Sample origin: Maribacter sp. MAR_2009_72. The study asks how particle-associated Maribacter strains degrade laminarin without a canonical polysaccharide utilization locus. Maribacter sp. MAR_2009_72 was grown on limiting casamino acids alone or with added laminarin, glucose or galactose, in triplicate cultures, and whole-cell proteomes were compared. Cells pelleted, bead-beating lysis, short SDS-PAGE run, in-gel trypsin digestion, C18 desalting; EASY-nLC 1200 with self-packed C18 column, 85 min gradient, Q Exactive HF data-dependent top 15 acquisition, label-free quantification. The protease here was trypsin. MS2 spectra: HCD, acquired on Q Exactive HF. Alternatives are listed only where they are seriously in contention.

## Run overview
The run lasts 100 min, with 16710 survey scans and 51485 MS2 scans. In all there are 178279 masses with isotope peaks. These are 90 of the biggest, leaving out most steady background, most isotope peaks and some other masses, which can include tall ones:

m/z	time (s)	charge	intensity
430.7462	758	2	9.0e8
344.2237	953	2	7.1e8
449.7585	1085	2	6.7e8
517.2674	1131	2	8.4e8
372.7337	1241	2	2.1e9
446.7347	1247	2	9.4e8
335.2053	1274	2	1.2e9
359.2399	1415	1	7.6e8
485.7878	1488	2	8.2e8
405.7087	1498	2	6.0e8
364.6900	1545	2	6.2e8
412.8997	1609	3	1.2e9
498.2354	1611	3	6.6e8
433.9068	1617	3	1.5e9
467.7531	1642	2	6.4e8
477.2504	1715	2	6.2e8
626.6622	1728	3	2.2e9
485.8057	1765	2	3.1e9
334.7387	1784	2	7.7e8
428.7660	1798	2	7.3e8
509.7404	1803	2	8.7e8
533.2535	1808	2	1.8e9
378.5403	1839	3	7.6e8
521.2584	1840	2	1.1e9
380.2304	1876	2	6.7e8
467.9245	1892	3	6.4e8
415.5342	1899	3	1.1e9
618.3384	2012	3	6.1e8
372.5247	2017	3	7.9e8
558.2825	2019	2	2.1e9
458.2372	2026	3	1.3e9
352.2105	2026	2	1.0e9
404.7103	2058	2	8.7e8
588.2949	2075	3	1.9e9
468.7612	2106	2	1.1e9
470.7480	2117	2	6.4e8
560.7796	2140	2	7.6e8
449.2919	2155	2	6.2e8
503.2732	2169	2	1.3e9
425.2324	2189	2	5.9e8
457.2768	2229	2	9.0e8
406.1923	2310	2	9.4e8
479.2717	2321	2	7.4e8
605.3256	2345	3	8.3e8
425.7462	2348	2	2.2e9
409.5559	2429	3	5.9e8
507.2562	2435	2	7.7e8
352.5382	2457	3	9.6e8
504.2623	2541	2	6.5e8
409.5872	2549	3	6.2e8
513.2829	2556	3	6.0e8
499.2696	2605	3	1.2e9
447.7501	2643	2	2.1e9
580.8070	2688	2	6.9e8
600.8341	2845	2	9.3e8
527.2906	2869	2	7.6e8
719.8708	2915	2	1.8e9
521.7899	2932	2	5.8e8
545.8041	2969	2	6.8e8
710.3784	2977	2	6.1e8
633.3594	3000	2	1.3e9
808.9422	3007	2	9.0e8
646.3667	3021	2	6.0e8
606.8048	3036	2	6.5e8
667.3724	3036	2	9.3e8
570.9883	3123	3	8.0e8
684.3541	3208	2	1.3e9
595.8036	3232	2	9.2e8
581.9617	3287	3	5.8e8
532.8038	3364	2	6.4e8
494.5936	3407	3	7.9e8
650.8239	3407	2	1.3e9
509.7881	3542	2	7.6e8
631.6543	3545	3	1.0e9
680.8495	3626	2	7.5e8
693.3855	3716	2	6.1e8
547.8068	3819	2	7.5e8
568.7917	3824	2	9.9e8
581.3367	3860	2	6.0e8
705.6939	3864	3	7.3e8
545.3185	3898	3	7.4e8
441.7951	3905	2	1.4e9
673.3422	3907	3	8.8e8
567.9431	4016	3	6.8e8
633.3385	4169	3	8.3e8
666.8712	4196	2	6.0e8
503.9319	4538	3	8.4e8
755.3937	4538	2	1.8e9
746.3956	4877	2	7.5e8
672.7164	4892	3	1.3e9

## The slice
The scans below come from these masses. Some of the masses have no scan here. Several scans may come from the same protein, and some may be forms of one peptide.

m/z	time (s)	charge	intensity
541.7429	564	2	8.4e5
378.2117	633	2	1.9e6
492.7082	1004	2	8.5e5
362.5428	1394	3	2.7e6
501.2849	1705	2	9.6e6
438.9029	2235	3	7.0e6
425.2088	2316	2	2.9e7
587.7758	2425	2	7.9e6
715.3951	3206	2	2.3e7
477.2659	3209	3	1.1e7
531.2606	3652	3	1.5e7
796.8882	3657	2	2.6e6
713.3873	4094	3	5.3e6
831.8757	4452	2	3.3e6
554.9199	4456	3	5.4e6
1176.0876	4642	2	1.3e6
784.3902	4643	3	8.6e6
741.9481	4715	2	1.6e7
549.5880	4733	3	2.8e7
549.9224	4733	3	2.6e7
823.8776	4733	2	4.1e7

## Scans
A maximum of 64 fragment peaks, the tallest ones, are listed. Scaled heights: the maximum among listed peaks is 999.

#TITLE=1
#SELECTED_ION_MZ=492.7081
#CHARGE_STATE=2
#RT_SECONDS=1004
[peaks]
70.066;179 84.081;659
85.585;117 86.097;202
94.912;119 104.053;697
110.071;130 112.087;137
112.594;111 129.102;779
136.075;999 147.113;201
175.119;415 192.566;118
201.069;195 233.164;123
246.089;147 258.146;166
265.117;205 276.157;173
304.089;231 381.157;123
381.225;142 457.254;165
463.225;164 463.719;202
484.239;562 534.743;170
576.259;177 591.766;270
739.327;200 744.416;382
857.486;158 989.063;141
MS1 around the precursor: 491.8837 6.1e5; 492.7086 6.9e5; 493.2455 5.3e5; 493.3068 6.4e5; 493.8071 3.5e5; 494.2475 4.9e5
Matched peaks: y1 +K 147.11, y2 +E 276.16, y5 +NAD 576.26, y6 +Y 739.33, b2 +MN 246.09, y1-H2O 129.10, y2-H2O 258.15, a3 381.16, imm(K-NH3) 84.08, imm(M) 104.05, imm(Y) 136.08
Proposed sequence: MNYNADEK [confident, 98%]

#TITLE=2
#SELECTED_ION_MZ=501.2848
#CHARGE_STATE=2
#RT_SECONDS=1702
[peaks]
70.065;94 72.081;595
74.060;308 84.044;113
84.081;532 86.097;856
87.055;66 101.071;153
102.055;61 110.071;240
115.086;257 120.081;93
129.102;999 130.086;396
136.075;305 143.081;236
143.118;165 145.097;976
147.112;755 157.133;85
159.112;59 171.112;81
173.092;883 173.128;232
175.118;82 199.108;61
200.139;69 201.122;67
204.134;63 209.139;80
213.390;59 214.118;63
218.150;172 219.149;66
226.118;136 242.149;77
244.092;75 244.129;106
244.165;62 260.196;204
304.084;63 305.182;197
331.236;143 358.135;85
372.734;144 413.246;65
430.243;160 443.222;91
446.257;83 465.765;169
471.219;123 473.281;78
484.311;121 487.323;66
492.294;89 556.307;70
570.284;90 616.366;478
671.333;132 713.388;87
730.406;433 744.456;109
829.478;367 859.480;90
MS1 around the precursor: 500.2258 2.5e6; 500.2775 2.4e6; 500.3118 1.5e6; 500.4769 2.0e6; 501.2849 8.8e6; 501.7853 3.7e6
Matched peaks: y1 +K 147.11, y2 +A 218.15, y3 +L 331.24, y4 +D 446.26, y6 +GI 616.37, y7 +K 744.46, y7 2+ 372.73, y8 +D 859.48, y8 2+ 430.24, y9 2+ +A 465.77, b2 +AA 143.08, b5 +DKG 443.22, b6 +I 556.31, b7 +D 671.33, y1-H2O 129.10, y1-NH3 130.09, y2-H2O 200.14, y2-NH3 201.12, a2 115.09, imm(K-NH3) 84.08, imm(L/I) 86.10
Proposed sequence: AADKGIDLAK [confident, 99%]

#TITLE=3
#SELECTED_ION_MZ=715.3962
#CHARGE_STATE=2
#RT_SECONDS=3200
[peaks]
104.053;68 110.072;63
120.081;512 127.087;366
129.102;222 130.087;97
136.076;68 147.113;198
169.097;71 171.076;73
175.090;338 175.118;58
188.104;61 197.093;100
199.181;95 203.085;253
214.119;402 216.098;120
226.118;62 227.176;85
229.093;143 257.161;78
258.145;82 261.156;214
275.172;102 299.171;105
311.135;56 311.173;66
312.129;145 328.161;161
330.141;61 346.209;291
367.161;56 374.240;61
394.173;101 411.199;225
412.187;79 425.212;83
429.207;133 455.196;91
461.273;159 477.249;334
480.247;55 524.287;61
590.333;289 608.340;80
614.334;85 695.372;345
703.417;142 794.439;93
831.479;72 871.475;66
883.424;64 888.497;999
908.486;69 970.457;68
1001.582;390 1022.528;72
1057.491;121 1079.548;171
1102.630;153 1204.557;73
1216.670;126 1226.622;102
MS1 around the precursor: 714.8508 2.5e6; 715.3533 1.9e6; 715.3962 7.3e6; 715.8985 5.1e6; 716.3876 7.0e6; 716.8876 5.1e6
Matched peaks: y1 +K 147.11, y2 +Q 275.17, y3 +A 346.21, y4 +M 477.25, y5 +L 590.33, y6 +I 703.42, y7 +Q 831.48, y8 +G 888.50, y9 +I 1001.58, y10 +T 1102.63, y11 +N 1216.67, b2 +VN 214.12, b3 +N 328.16, b4 +T 429.21, y1-H2O 129.10, y1-NH3 130.09, y2-H2O 257.16, y2-NH3 258.15, y8-NH3 871.48, b2-NH3 197.09, b3-NH3 311.14, b4-H2O 411.20, b4-NH3 412.19, b5-H2O 524.29, internal NT-CO 188.10, internal IL-CO 199.18, internal NT 216.10, internal IL 227.18, internal NN 229.09, internal IGQ 299.17, internal NNT-H2O 312.13, internal NNT 330.14, imm(M) 104.05
Proposed sequence: VNNTIGQILMAQK [confident, 99%]
Likely interfering peptide: AMFGNNVSFSINK, charge 2, m/z 714.85; its peaks: b2 203.09, y2 261.16, y3 374.24, y4 461.27, y5 608.34, y6 695.37, y7 794.44, y8 908.49, y9 1022.53, y10 1079.55, y11 1226.62

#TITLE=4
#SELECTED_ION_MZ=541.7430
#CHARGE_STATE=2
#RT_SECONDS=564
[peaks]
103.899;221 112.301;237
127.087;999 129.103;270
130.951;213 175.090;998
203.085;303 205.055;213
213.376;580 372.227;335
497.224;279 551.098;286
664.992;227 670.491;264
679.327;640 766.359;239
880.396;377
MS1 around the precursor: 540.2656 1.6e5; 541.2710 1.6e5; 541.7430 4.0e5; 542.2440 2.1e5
Matched peaks: y7 679.33, y8 +S 766.36, y9 +N 880.40, b2 +AM 203.09, y1-H2O 129.10, y10-H2O 2+ 497.22, a2 175.09
Proposed sequence: AMNSGSEATSK [probable, 90%]

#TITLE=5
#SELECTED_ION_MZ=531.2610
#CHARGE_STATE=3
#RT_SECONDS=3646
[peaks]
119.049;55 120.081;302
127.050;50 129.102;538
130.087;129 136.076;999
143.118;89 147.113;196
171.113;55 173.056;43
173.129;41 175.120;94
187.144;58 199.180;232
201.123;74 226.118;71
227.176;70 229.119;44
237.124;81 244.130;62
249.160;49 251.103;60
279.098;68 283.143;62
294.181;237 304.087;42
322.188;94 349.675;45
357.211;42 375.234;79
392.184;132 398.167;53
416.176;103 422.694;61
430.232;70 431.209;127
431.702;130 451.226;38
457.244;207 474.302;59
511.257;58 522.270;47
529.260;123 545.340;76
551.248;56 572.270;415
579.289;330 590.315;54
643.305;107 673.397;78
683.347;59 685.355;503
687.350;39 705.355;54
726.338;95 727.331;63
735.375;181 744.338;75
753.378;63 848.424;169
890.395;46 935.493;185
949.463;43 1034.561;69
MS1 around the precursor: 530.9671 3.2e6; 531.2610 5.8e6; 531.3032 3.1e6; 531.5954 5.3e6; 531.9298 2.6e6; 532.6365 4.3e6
Matched peaks: y1 +K 147.11, y2 +F 294.18, y3 +Y 457.24, y4 +D 572.27, y5 +I 685.36, y6 +Y 848.42, y7 +T 949.46, y10 3+ +DLN 431.21, b2 +GD 173.06, b4 +KD 416.18, b5 +L 529.26, b6 +N 643.31, y1-H2O 129.10, y1-NH3 130.09, b3-H2O 283.14, b4-H2O 398.17, b7-H2O 726.34, b7-NH3 727.33, b8-NH3 890.40, internal DL-CO 201.12, internal DL 229.12, internal DK 244.13, internal DY-CO 251.10, internal DY 279.10, internal KDL 357.21, internal YID 392.18, imm(F) 120.08, imm(Y) 136.08
Proposed sequence: GDKDLNTYIDYFK [confident, 99%]
Likely interfering peptide: LLSDKVSIGVGAEFR, charge 3, m/z 530.96; its peaks: y1 175.12, b2 227.18, y2 322.19, y3 451.23, y4 522.27, y5 579.29, y7 735.38, y9 935.49, y10 1034.56

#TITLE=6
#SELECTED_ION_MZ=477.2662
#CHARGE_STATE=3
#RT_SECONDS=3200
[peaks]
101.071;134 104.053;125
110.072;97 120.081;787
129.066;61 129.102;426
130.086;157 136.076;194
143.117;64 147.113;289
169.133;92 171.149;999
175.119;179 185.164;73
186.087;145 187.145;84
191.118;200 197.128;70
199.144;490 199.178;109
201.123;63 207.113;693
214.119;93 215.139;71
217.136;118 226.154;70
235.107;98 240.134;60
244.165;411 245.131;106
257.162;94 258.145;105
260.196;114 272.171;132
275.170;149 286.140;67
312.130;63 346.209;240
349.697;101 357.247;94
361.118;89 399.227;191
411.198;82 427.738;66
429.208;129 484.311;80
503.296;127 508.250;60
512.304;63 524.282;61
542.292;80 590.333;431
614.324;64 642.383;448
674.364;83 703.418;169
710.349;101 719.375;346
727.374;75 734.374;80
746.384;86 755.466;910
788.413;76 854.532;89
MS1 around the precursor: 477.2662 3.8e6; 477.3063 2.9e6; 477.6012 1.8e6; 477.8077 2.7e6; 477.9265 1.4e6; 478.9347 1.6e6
Same neutral mass as scan 3, in a different charge state and at about the same time. Recurring here: that scan's b2, b4, y1, y2, y3, y5 and y6.
Matched peaks: y1 +K 147.11, y2 +Q 275.17, y3 +A 346.21, y5 +LM 590.33, y6 +I 703.42, b2 +VN 214.12, b4 +NT 429.21, b5 +I 542.29, b7 +GQ 727.37, y1-H2O 129.10, y1-NH3 130.09, y2-H2O 257.16, y2-NH3 258.15, b4-H2O 411.20, b5-H2O 524.28, b7-NH3 710.35, imm(Q) 101.07, imm(M) 104.05
Proposed sequence: VNNTIGQILMAQK [confident, 99%]

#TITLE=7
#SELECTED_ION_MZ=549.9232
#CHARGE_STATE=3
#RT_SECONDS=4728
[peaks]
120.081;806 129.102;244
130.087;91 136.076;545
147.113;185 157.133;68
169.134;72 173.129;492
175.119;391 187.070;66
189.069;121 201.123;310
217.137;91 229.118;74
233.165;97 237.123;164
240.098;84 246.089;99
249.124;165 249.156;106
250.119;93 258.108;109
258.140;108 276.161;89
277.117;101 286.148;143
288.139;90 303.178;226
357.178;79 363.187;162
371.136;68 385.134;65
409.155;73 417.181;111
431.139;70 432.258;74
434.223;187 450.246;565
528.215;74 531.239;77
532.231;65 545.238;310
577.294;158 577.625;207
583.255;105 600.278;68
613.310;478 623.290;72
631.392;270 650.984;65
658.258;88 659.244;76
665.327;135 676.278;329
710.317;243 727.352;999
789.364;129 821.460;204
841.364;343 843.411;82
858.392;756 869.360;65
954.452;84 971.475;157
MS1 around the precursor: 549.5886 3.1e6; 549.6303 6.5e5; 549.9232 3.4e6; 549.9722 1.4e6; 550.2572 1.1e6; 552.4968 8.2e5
Matched peaks: y1 +R 175.12, y2 +Q 303.18, y3 +F 450.25, y4 +Y 613.31, y5 +N 727.35, y6 +M 858.39, y7 +L 971.48, b2 +MG 189.07, b3 +V 288.14, b4 +E 417.18, b5 +Q 545.24, b6 +M 676.28, b7 +L 789.36, y2-NH3 286.15, y6-NH3 841.36, y7-NH3 954.45, b5-NH3 528.22, internal VE-CO 201.12, internal VE 229.12, internal EQ-H2O 240.10, internal MN 246.09, internal EQ 258.11, internal VEQ 357.18, internal MNY 409.16, imm(F) 120.08, imm(Y) 136.08
Proposed sequence: MGVEQMLMNYFQR picked at isotope +1 [confident, 99%]

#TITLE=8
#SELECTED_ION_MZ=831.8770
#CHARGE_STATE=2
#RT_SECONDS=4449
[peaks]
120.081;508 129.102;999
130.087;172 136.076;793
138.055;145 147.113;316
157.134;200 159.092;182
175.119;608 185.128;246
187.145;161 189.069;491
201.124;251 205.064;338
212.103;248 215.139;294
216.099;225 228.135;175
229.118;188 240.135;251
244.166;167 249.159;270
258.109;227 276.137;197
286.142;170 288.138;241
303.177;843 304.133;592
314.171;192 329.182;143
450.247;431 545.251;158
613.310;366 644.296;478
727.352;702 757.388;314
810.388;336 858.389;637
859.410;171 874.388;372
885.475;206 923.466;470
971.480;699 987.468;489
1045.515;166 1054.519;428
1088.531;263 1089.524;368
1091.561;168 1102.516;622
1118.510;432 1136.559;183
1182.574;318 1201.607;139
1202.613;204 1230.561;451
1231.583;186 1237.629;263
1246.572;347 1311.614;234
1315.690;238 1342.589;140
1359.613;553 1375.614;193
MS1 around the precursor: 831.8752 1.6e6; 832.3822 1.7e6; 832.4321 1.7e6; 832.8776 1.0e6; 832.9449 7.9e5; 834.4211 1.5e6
Matched peaks: y1 +R 175.12, y2 +Q 303.18, y3 +F 450.25, y4 +Y 613.31, y5 +N 727.35, y6 +M 858.39, y7 +L 971.48, y8 +M 1102.52, y10 +EQ 1359.61, b2 +M(+15.99)G 205.06, b3 +V 304.13, b3-CH4SO 240.14, a3 276.14, internal GVE 286.14, imm(F) 120.08, imm(Y) 136.08
Proposed sequence: M(+15.99)GVEQMLMNYFQR [likely, 65%]; or MGVEQM(+15.99)LMNYFQR [unlikely, 20%]; or MGVEQMLM(+15.99)NYFQR [unlikely, 15%]

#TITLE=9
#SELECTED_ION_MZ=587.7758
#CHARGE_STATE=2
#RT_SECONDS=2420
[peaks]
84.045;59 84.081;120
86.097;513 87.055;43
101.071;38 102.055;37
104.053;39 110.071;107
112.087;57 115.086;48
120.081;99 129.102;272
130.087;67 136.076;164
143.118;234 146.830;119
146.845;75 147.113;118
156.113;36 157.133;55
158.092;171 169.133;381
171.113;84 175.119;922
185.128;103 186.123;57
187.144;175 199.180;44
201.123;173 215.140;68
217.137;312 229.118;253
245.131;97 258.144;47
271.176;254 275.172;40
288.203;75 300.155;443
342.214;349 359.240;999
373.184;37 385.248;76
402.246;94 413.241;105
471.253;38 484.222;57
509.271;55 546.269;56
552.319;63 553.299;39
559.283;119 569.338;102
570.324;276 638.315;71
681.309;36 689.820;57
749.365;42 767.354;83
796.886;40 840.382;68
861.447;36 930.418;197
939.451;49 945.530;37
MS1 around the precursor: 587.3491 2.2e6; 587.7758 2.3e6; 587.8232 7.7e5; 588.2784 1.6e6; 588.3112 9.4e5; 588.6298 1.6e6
Matched peaks: y1 +K 147.11, y2 +Q 275.17, y4 +SF 509.27, y5 +E 638.32, y6 +E 767.35, y7 +Y 930.42, b2 +LM 245.13, y1-H2O 129.10, y1-NH3 130.09, y2-NH3 258.14, a2 217.14, imm(E-H2O) 84.05, imm(K-NH3) 84.08, imm(L/I) 86.10, imm(Q) 101.07, imm(E) 102.06, imm(M) 104.05, imm(F) 120.08, imm(Y) 136.08
Proposed sequence: LMYEESFQK [probable, 85%]; or IMYEESFQK [unlikely, 15%]

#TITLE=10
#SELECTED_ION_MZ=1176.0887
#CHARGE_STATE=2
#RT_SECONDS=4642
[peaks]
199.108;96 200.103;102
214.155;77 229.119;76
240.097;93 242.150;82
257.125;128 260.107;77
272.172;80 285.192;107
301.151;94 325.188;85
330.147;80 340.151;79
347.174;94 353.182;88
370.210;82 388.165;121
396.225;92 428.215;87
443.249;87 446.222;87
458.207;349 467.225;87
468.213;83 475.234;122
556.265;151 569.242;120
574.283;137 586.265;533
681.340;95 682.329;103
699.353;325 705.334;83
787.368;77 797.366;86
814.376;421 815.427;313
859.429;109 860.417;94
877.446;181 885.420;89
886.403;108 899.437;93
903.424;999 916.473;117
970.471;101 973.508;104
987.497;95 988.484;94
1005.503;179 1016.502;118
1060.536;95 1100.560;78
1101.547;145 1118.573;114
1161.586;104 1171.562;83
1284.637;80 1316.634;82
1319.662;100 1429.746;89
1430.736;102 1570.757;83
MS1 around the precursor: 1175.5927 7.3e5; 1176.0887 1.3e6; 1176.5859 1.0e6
Matched peaks: y4 446.22, y5 +Q 574.28, y6 +M 705.33, y8 +PT 903.42, y9 +L 1016.50, b3 +AGA 200.10, b9 877.45, b11 +GA 1005.50, b12 +I 1118.57, y4-H2O 428.22, y5-H2O 556.27, y8-H2O 885.42, y8-NH3 886.40, b5-H2O 396.23, b9-H2O 859.43, b9-NH3 860.42, b11-H2O 987.50, b11-NH3 988.48, b12-H2O 1100.56, b12-NH3 1101.55, b14-H2O 1316.63, b15-H2O 1429.75, b15-NH3 1430.74, internal GAI 242.15, internal PTM 330.15, internal QQL 370.21, internal MQQ 388.17, internal IESL 443.25, internal PTMQ 458.21, internal PTMQQ 586.27, internal PTMQQL 699.35
Proposed sequence: AGAITTTNFGAIESLPTMQQLDA picked at isotope +1 [probable, 90%]

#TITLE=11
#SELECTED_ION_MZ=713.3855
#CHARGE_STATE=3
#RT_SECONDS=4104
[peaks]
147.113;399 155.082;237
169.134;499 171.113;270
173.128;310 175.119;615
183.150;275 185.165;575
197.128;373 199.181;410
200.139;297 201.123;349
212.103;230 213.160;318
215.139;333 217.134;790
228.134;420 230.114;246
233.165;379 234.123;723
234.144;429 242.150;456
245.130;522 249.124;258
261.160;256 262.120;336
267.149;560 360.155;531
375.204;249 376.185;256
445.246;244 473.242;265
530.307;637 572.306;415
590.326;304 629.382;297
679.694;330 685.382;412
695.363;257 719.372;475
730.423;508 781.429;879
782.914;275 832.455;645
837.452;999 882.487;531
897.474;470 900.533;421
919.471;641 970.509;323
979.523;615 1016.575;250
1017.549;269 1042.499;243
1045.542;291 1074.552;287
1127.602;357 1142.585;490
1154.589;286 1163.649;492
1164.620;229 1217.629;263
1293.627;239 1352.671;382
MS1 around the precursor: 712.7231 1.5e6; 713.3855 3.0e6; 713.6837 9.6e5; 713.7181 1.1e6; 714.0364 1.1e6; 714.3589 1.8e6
Matched peaks: y1 +K 147.11, y2 +S 234.14, y7 837.45, y11 1352.67, y13 2+ +VI 782.91, y16 2+ +FDI 970.51, y17 3+ +P 679.69, b2 +VP 197.13, b5 +FDI 572.31, y4-NH3 2+ 215.14, a2 169.13
Proposed sequence: VPFDIVIEEEKPMYVLSK picked at isotope +2 [probable, 85%]

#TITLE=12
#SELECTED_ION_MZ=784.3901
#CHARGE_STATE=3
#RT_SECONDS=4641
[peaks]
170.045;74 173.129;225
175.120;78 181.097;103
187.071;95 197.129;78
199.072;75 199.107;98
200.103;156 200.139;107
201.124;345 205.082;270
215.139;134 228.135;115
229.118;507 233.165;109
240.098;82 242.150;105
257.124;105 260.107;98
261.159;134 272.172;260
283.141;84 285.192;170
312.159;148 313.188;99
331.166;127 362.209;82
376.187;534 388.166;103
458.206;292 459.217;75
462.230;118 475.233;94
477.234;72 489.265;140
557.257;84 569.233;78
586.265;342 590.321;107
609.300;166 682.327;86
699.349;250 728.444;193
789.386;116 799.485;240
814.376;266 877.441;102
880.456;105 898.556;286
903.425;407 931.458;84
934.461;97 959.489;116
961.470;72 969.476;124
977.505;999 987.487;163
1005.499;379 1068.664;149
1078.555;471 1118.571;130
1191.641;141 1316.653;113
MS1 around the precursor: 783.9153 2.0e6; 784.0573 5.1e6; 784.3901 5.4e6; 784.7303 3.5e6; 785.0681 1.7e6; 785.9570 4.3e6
Matched peaks: y2 +DA 205.08, y8 903.43, b3 +AGA 200.10, b4 +I 313.19, b9 877.44, b10 +G 934.46, b11 +A 1005.50, y2-H2O 187.07, y5-NH3 557.26, b11-H2O 987.49, b14-H2O 1316.65, a4 285.19, a11 977.51
Proposed sequence: AGAITTTNFGAIESLPTMQQLDA picked at isotope +1 [probable, 90%]

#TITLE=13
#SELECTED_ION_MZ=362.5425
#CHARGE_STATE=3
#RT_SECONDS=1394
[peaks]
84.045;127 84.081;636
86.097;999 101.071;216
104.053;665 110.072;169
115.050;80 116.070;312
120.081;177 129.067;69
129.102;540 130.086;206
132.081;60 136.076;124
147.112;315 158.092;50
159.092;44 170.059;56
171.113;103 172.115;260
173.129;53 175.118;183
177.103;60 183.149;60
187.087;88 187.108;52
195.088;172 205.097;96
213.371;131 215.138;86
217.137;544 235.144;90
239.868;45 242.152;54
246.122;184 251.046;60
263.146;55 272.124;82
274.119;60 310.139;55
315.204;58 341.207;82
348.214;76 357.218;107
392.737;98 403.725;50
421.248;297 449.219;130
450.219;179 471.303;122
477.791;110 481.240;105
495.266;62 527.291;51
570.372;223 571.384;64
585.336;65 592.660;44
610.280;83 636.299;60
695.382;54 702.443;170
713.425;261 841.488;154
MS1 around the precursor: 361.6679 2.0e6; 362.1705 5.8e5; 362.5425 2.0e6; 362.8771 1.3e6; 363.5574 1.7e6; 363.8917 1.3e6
Matched peaks: y1 +K 147.11, y3 +PA 315.20, y4 +R 471.30, y5 +V 570.37, y6 +E(+14.02) 713.43, y6 2+ 357.22, y7 2+ +A 392.74, y8 +G 841.49, y8 2+ 421.25, y9 2+ +L 477.79, y1-H2O 129.10, y1-NH3 130.09, y6-H2O 2+ 348.21, a2 217.14, internal GA-CO 101.07, internal GA 129.07, internal LG 171.11, internal LGA 242.15, internal GAE(+14.02) 272.12, imm(K-NH3) 84.08, imm(L/I) 86.10, imm(M) 104.05
Proposed sequence: MLGAE(+14.02)VRPAK [probable, 90%]

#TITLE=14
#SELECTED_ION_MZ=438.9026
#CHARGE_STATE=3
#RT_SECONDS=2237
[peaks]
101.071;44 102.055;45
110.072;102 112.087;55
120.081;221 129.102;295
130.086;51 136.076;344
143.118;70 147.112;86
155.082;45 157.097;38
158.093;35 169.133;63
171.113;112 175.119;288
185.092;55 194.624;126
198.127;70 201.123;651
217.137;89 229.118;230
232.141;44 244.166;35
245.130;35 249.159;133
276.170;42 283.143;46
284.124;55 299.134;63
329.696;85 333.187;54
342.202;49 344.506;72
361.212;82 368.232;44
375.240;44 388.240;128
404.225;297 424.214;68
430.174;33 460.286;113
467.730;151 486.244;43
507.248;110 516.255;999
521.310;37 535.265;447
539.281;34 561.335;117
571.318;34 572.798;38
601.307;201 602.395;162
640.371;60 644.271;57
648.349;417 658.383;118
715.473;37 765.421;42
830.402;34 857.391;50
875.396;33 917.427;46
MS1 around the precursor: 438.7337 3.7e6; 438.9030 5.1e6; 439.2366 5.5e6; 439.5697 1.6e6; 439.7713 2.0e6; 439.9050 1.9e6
Matched peaks: y1 +R 175.12, y3 +GR 388.24, y3 2+ 194.62, y7 2+ 424.21, y8 2+ +S 467.73, y9 2+ +P 516.26, y9 3+ 344.51, y10 2+ +I 572.80, y11 2+ +G 601.31, b2 +LG 171.11, y1-NH3 158.09, y4-NH3 486.24, y8-NH3 917.43, y9-H2O 2+ 507.25, a2 143.12, internal PSN 299.13, internal PSNM 430.17, internal PSNMVD 644.27, imm(R-NH3) 112.09
Proposed sequence: LGIPSNMVDGRR [confident, 99%]

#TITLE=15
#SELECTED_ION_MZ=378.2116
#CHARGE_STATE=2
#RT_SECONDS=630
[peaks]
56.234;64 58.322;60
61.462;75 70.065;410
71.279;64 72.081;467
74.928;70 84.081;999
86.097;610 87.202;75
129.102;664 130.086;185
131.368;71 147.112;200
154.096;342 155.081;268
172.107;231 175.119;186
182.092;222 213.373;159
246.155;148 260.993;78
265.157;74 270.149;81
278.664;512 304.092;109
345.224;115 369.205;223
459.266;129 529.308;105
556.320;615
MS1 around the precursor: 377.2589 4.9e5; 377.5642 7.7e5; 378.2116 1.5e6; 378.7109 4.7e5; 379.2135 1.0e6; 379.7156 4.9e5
Matched peaks: y1 +R 175.12, y2 +A 246.16, y3 +V 345.22, y4 +N 459.27, y5 +P 556.32, y5 2+ 278.66, y5-NH3 2+ 270.15, b2-H2O 182.09, a2 172.11, precursor-H2O 2+ 369.21, imm(P) 70.07, imm(V) 72.08
Proposed sequence: QAPNVAR [confident, 99%]

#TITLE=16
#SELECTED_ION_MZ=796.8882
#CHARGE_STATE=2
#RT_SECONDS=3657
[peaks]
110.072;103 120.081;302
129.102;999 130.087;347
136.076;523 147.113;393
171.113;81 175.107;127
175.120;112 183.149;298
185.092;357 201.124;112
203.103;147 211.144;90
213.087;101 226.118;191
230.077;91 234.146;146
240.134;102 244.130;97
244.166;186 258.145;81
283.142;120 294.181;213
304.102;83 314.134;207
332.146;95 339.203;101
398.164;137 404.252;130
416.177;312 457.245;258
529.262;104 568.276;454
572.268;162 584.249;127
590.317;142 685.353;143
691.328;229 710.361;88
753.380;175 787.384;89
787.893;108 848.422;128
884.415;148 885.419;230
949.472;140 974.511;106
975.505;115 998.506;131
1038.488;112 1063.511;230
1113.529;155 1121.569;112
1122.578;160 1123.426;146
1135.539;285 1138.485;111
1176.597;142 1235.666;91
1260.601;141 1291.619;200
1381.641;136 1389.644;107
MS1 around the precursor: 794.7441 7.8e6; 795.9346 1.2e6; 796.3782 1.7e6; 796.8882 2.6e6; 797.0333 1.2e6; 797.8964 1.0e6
Matched peaks: y1 +K 147.11, y2 +F 294.18, y3 +Y 457.25, y4 +D 572.27, y5 +I 685.35, y6 +Y 848.42, y7 +T 949.47, y8 +N 1063.51, y9 +L 1176.60, y10 +D 1291.62, y11 2+ +K 710.36, b4 416.18, b5 +L 529.26, b10 1135.54, y1-H2O 129.10, y1-NH3 130.09, b3-H2O 283.14, b4-H2O 398.16, precursor-H2O 2+ 787.38, internal DK 244.13, imm(F) 120.08, imm(Y) 136.08, precursor-H2O 2+ isotope 787.89
Proposed sequence: GDKDLNTYIDYFK picked at isotope +1 [confident, 99%]

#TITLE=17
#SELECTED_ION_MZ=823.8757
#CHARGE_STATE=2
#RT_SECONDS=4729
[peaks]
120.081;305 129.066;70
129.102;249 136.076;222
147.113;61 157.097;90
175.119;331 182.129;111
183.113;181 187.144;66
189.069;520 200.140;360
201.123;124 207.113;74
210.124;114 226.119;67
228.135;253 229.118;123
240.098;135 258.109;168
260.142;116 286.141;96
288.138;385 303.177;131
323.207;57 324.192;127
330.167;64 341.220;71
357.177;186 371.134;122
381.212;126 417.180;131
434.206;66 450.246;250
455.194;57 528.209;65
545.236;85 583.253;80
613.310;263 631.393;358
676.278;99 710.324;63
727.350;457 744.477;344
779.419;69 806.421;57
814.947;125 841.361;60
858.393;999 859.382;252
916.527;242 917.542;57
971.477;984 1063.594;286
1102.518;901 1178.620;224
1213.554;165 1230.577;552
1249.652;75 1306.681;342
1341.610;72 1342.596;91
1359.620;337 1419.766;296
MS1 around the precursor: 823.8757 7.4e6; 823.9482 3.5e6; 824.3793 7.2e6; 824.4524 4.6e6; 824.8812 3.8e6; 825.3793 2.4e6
Matched peaks: y1 +R 175.12, y2 +Q 303.18, y3 +F 450.25, y4 +Y 613.31, y5 +N 727.35, y6 +M 858.39, y7 +L 971.48, y8 +M 1102.52, y9 +Q 1230.58, y10 +E 1359.62, b2 +MG 189.07, b3 +V 288.14, b4 +E 417.18, b5 +Q 545.24, b6 +M 676.28, y5-NH3 710.32, y6-NH3 841.36, y9-NH3 1213.55, y10-H2O 1341.61, y10-NH3 1342.60, b5-NH3 528.21, a3 260.14, internal GV-CO 129.10, internal GV 157.10, internal VE-CO 201.12, internal VE 229.12, internal EQ-H2O 240.10, internal EQ 258.11, internal GVE 286.14, internal VEQ 357.18, imm(F) 120.08, imm(Y) 136.08
Proposed sequence: MGVEQMLMNYFQR [confident, 99%]

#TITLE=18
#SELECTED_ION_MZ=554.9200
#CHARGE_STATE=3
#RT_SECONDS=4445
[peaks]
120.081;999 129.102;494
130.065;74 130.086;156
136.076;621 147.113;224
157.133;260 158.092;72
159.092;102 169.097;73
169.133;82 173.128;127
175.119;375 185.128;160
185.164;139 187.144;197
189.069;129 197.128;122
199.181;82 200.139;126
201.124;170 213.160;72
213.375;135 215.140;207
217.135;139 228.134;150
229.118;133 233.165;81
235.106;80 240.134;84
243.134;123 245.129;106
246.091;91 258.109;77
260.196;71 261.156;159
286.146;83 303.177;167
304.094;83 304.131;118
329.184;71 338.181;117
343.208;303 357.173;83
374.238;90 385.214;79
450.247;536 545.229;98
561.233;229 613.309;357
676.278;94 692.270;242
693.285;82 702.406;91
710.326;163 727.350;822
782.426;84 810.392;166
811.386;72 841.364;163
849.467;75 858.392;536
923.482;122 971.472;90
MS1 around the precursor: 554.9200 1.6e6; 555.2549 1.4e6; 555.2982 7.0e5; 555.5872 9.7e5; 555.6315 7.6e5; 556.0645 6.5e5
Against scan 17, this peptide measures about 16.00 Da heavier. The peaks in common include scan 17's y1, y2, y3, y4, y5, y6 and y7. Shifted by that mass: scan 17's b3 to 304.13, b5 to 561.23, b6 to 692.27.
Matched peaks: y1 +R 175.12, y2 +Q 303.18, y3 +F 450.25, y4 +Y 613.31, y5 +N 727.35, y6 +M 858.39, y7 +L 971.47, b3 +M(+15.99)GV 304.13, b5 +EQ 561.23, b6 +M 692.27, y1-NH3 158.09, y2-NH3 286.15, y5-NH3 710.33, y6-NH3 841.36, b3-CH4SO 240.13, internal VE-CO 201.12, internal ML-CO 217.14, internal VE 229.12, internal ML 245.13, internal MN 246.09, internal EQ 258.11, internal VEQ 357.17, imm(F) 120.08, imm(Y) 136.08
Proposed sequence: M(+15.99)GVEQMLMNYFQR [likely, 80%]; or MGVEQM(+15.99)LMNYFQR [unlikely, 20%]

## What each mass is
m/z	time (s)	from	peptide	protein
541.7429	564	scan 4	AMNSGSEATSK	-
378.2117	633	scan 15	QAPNVAR	trpB
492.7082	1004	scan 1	MNYNADEK	trpB
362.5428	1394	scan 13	MLGAE(+14.02)VRPAK	trpB
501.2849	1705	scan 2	AADKGIDLAK	-
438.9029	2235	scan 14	LGIPSNMVDGRR	-
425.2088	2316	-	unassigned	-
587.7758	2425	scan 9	LMYEESFQK	a variant or close relative of trpB
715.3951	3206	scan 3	VNNTIGQILMAQK	trpB
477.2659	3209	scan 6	VNNTIGQILMAQK	trpB
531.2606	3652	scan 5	GDKDLNTYIDYFK	trpB
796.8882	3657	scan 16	GDKDLNTYIDYFK picked at isotope +1	trpB
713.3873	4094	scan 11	VPFDIVIEEEKPMYVLSK picked at isotope +2	-
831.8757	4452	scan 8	M(+15.99)GVEQMLMNYFQR (site uncertain)	-
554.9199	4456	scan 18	M(+15.99)GVEQMLMNYFQR (site uncertain)	-
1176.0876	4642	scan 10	AGAITTTNFGAIESLPTMQQLDA picked at isotope +1	-
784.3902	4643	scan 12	AGAITTTNFGAIESLPTMQQLDA picked at isotope +1	-
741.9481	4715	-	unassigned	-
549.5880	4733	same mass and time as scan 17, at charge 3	MGVEQMLMNYFQR	-
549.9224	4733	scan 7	MGVEQMLMNYFQR picked at isotope +1	-
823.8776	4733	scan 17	MGVEQMLMNYFQR	-

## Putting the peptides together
- Scans 1, 3, 5, 6, 9, 13, 15 and 16: 6 peptides of Tryptophan synthase beta chain (trpB, A0ABY0U2C0, Maribacter dokdonensis) or of its close relatives.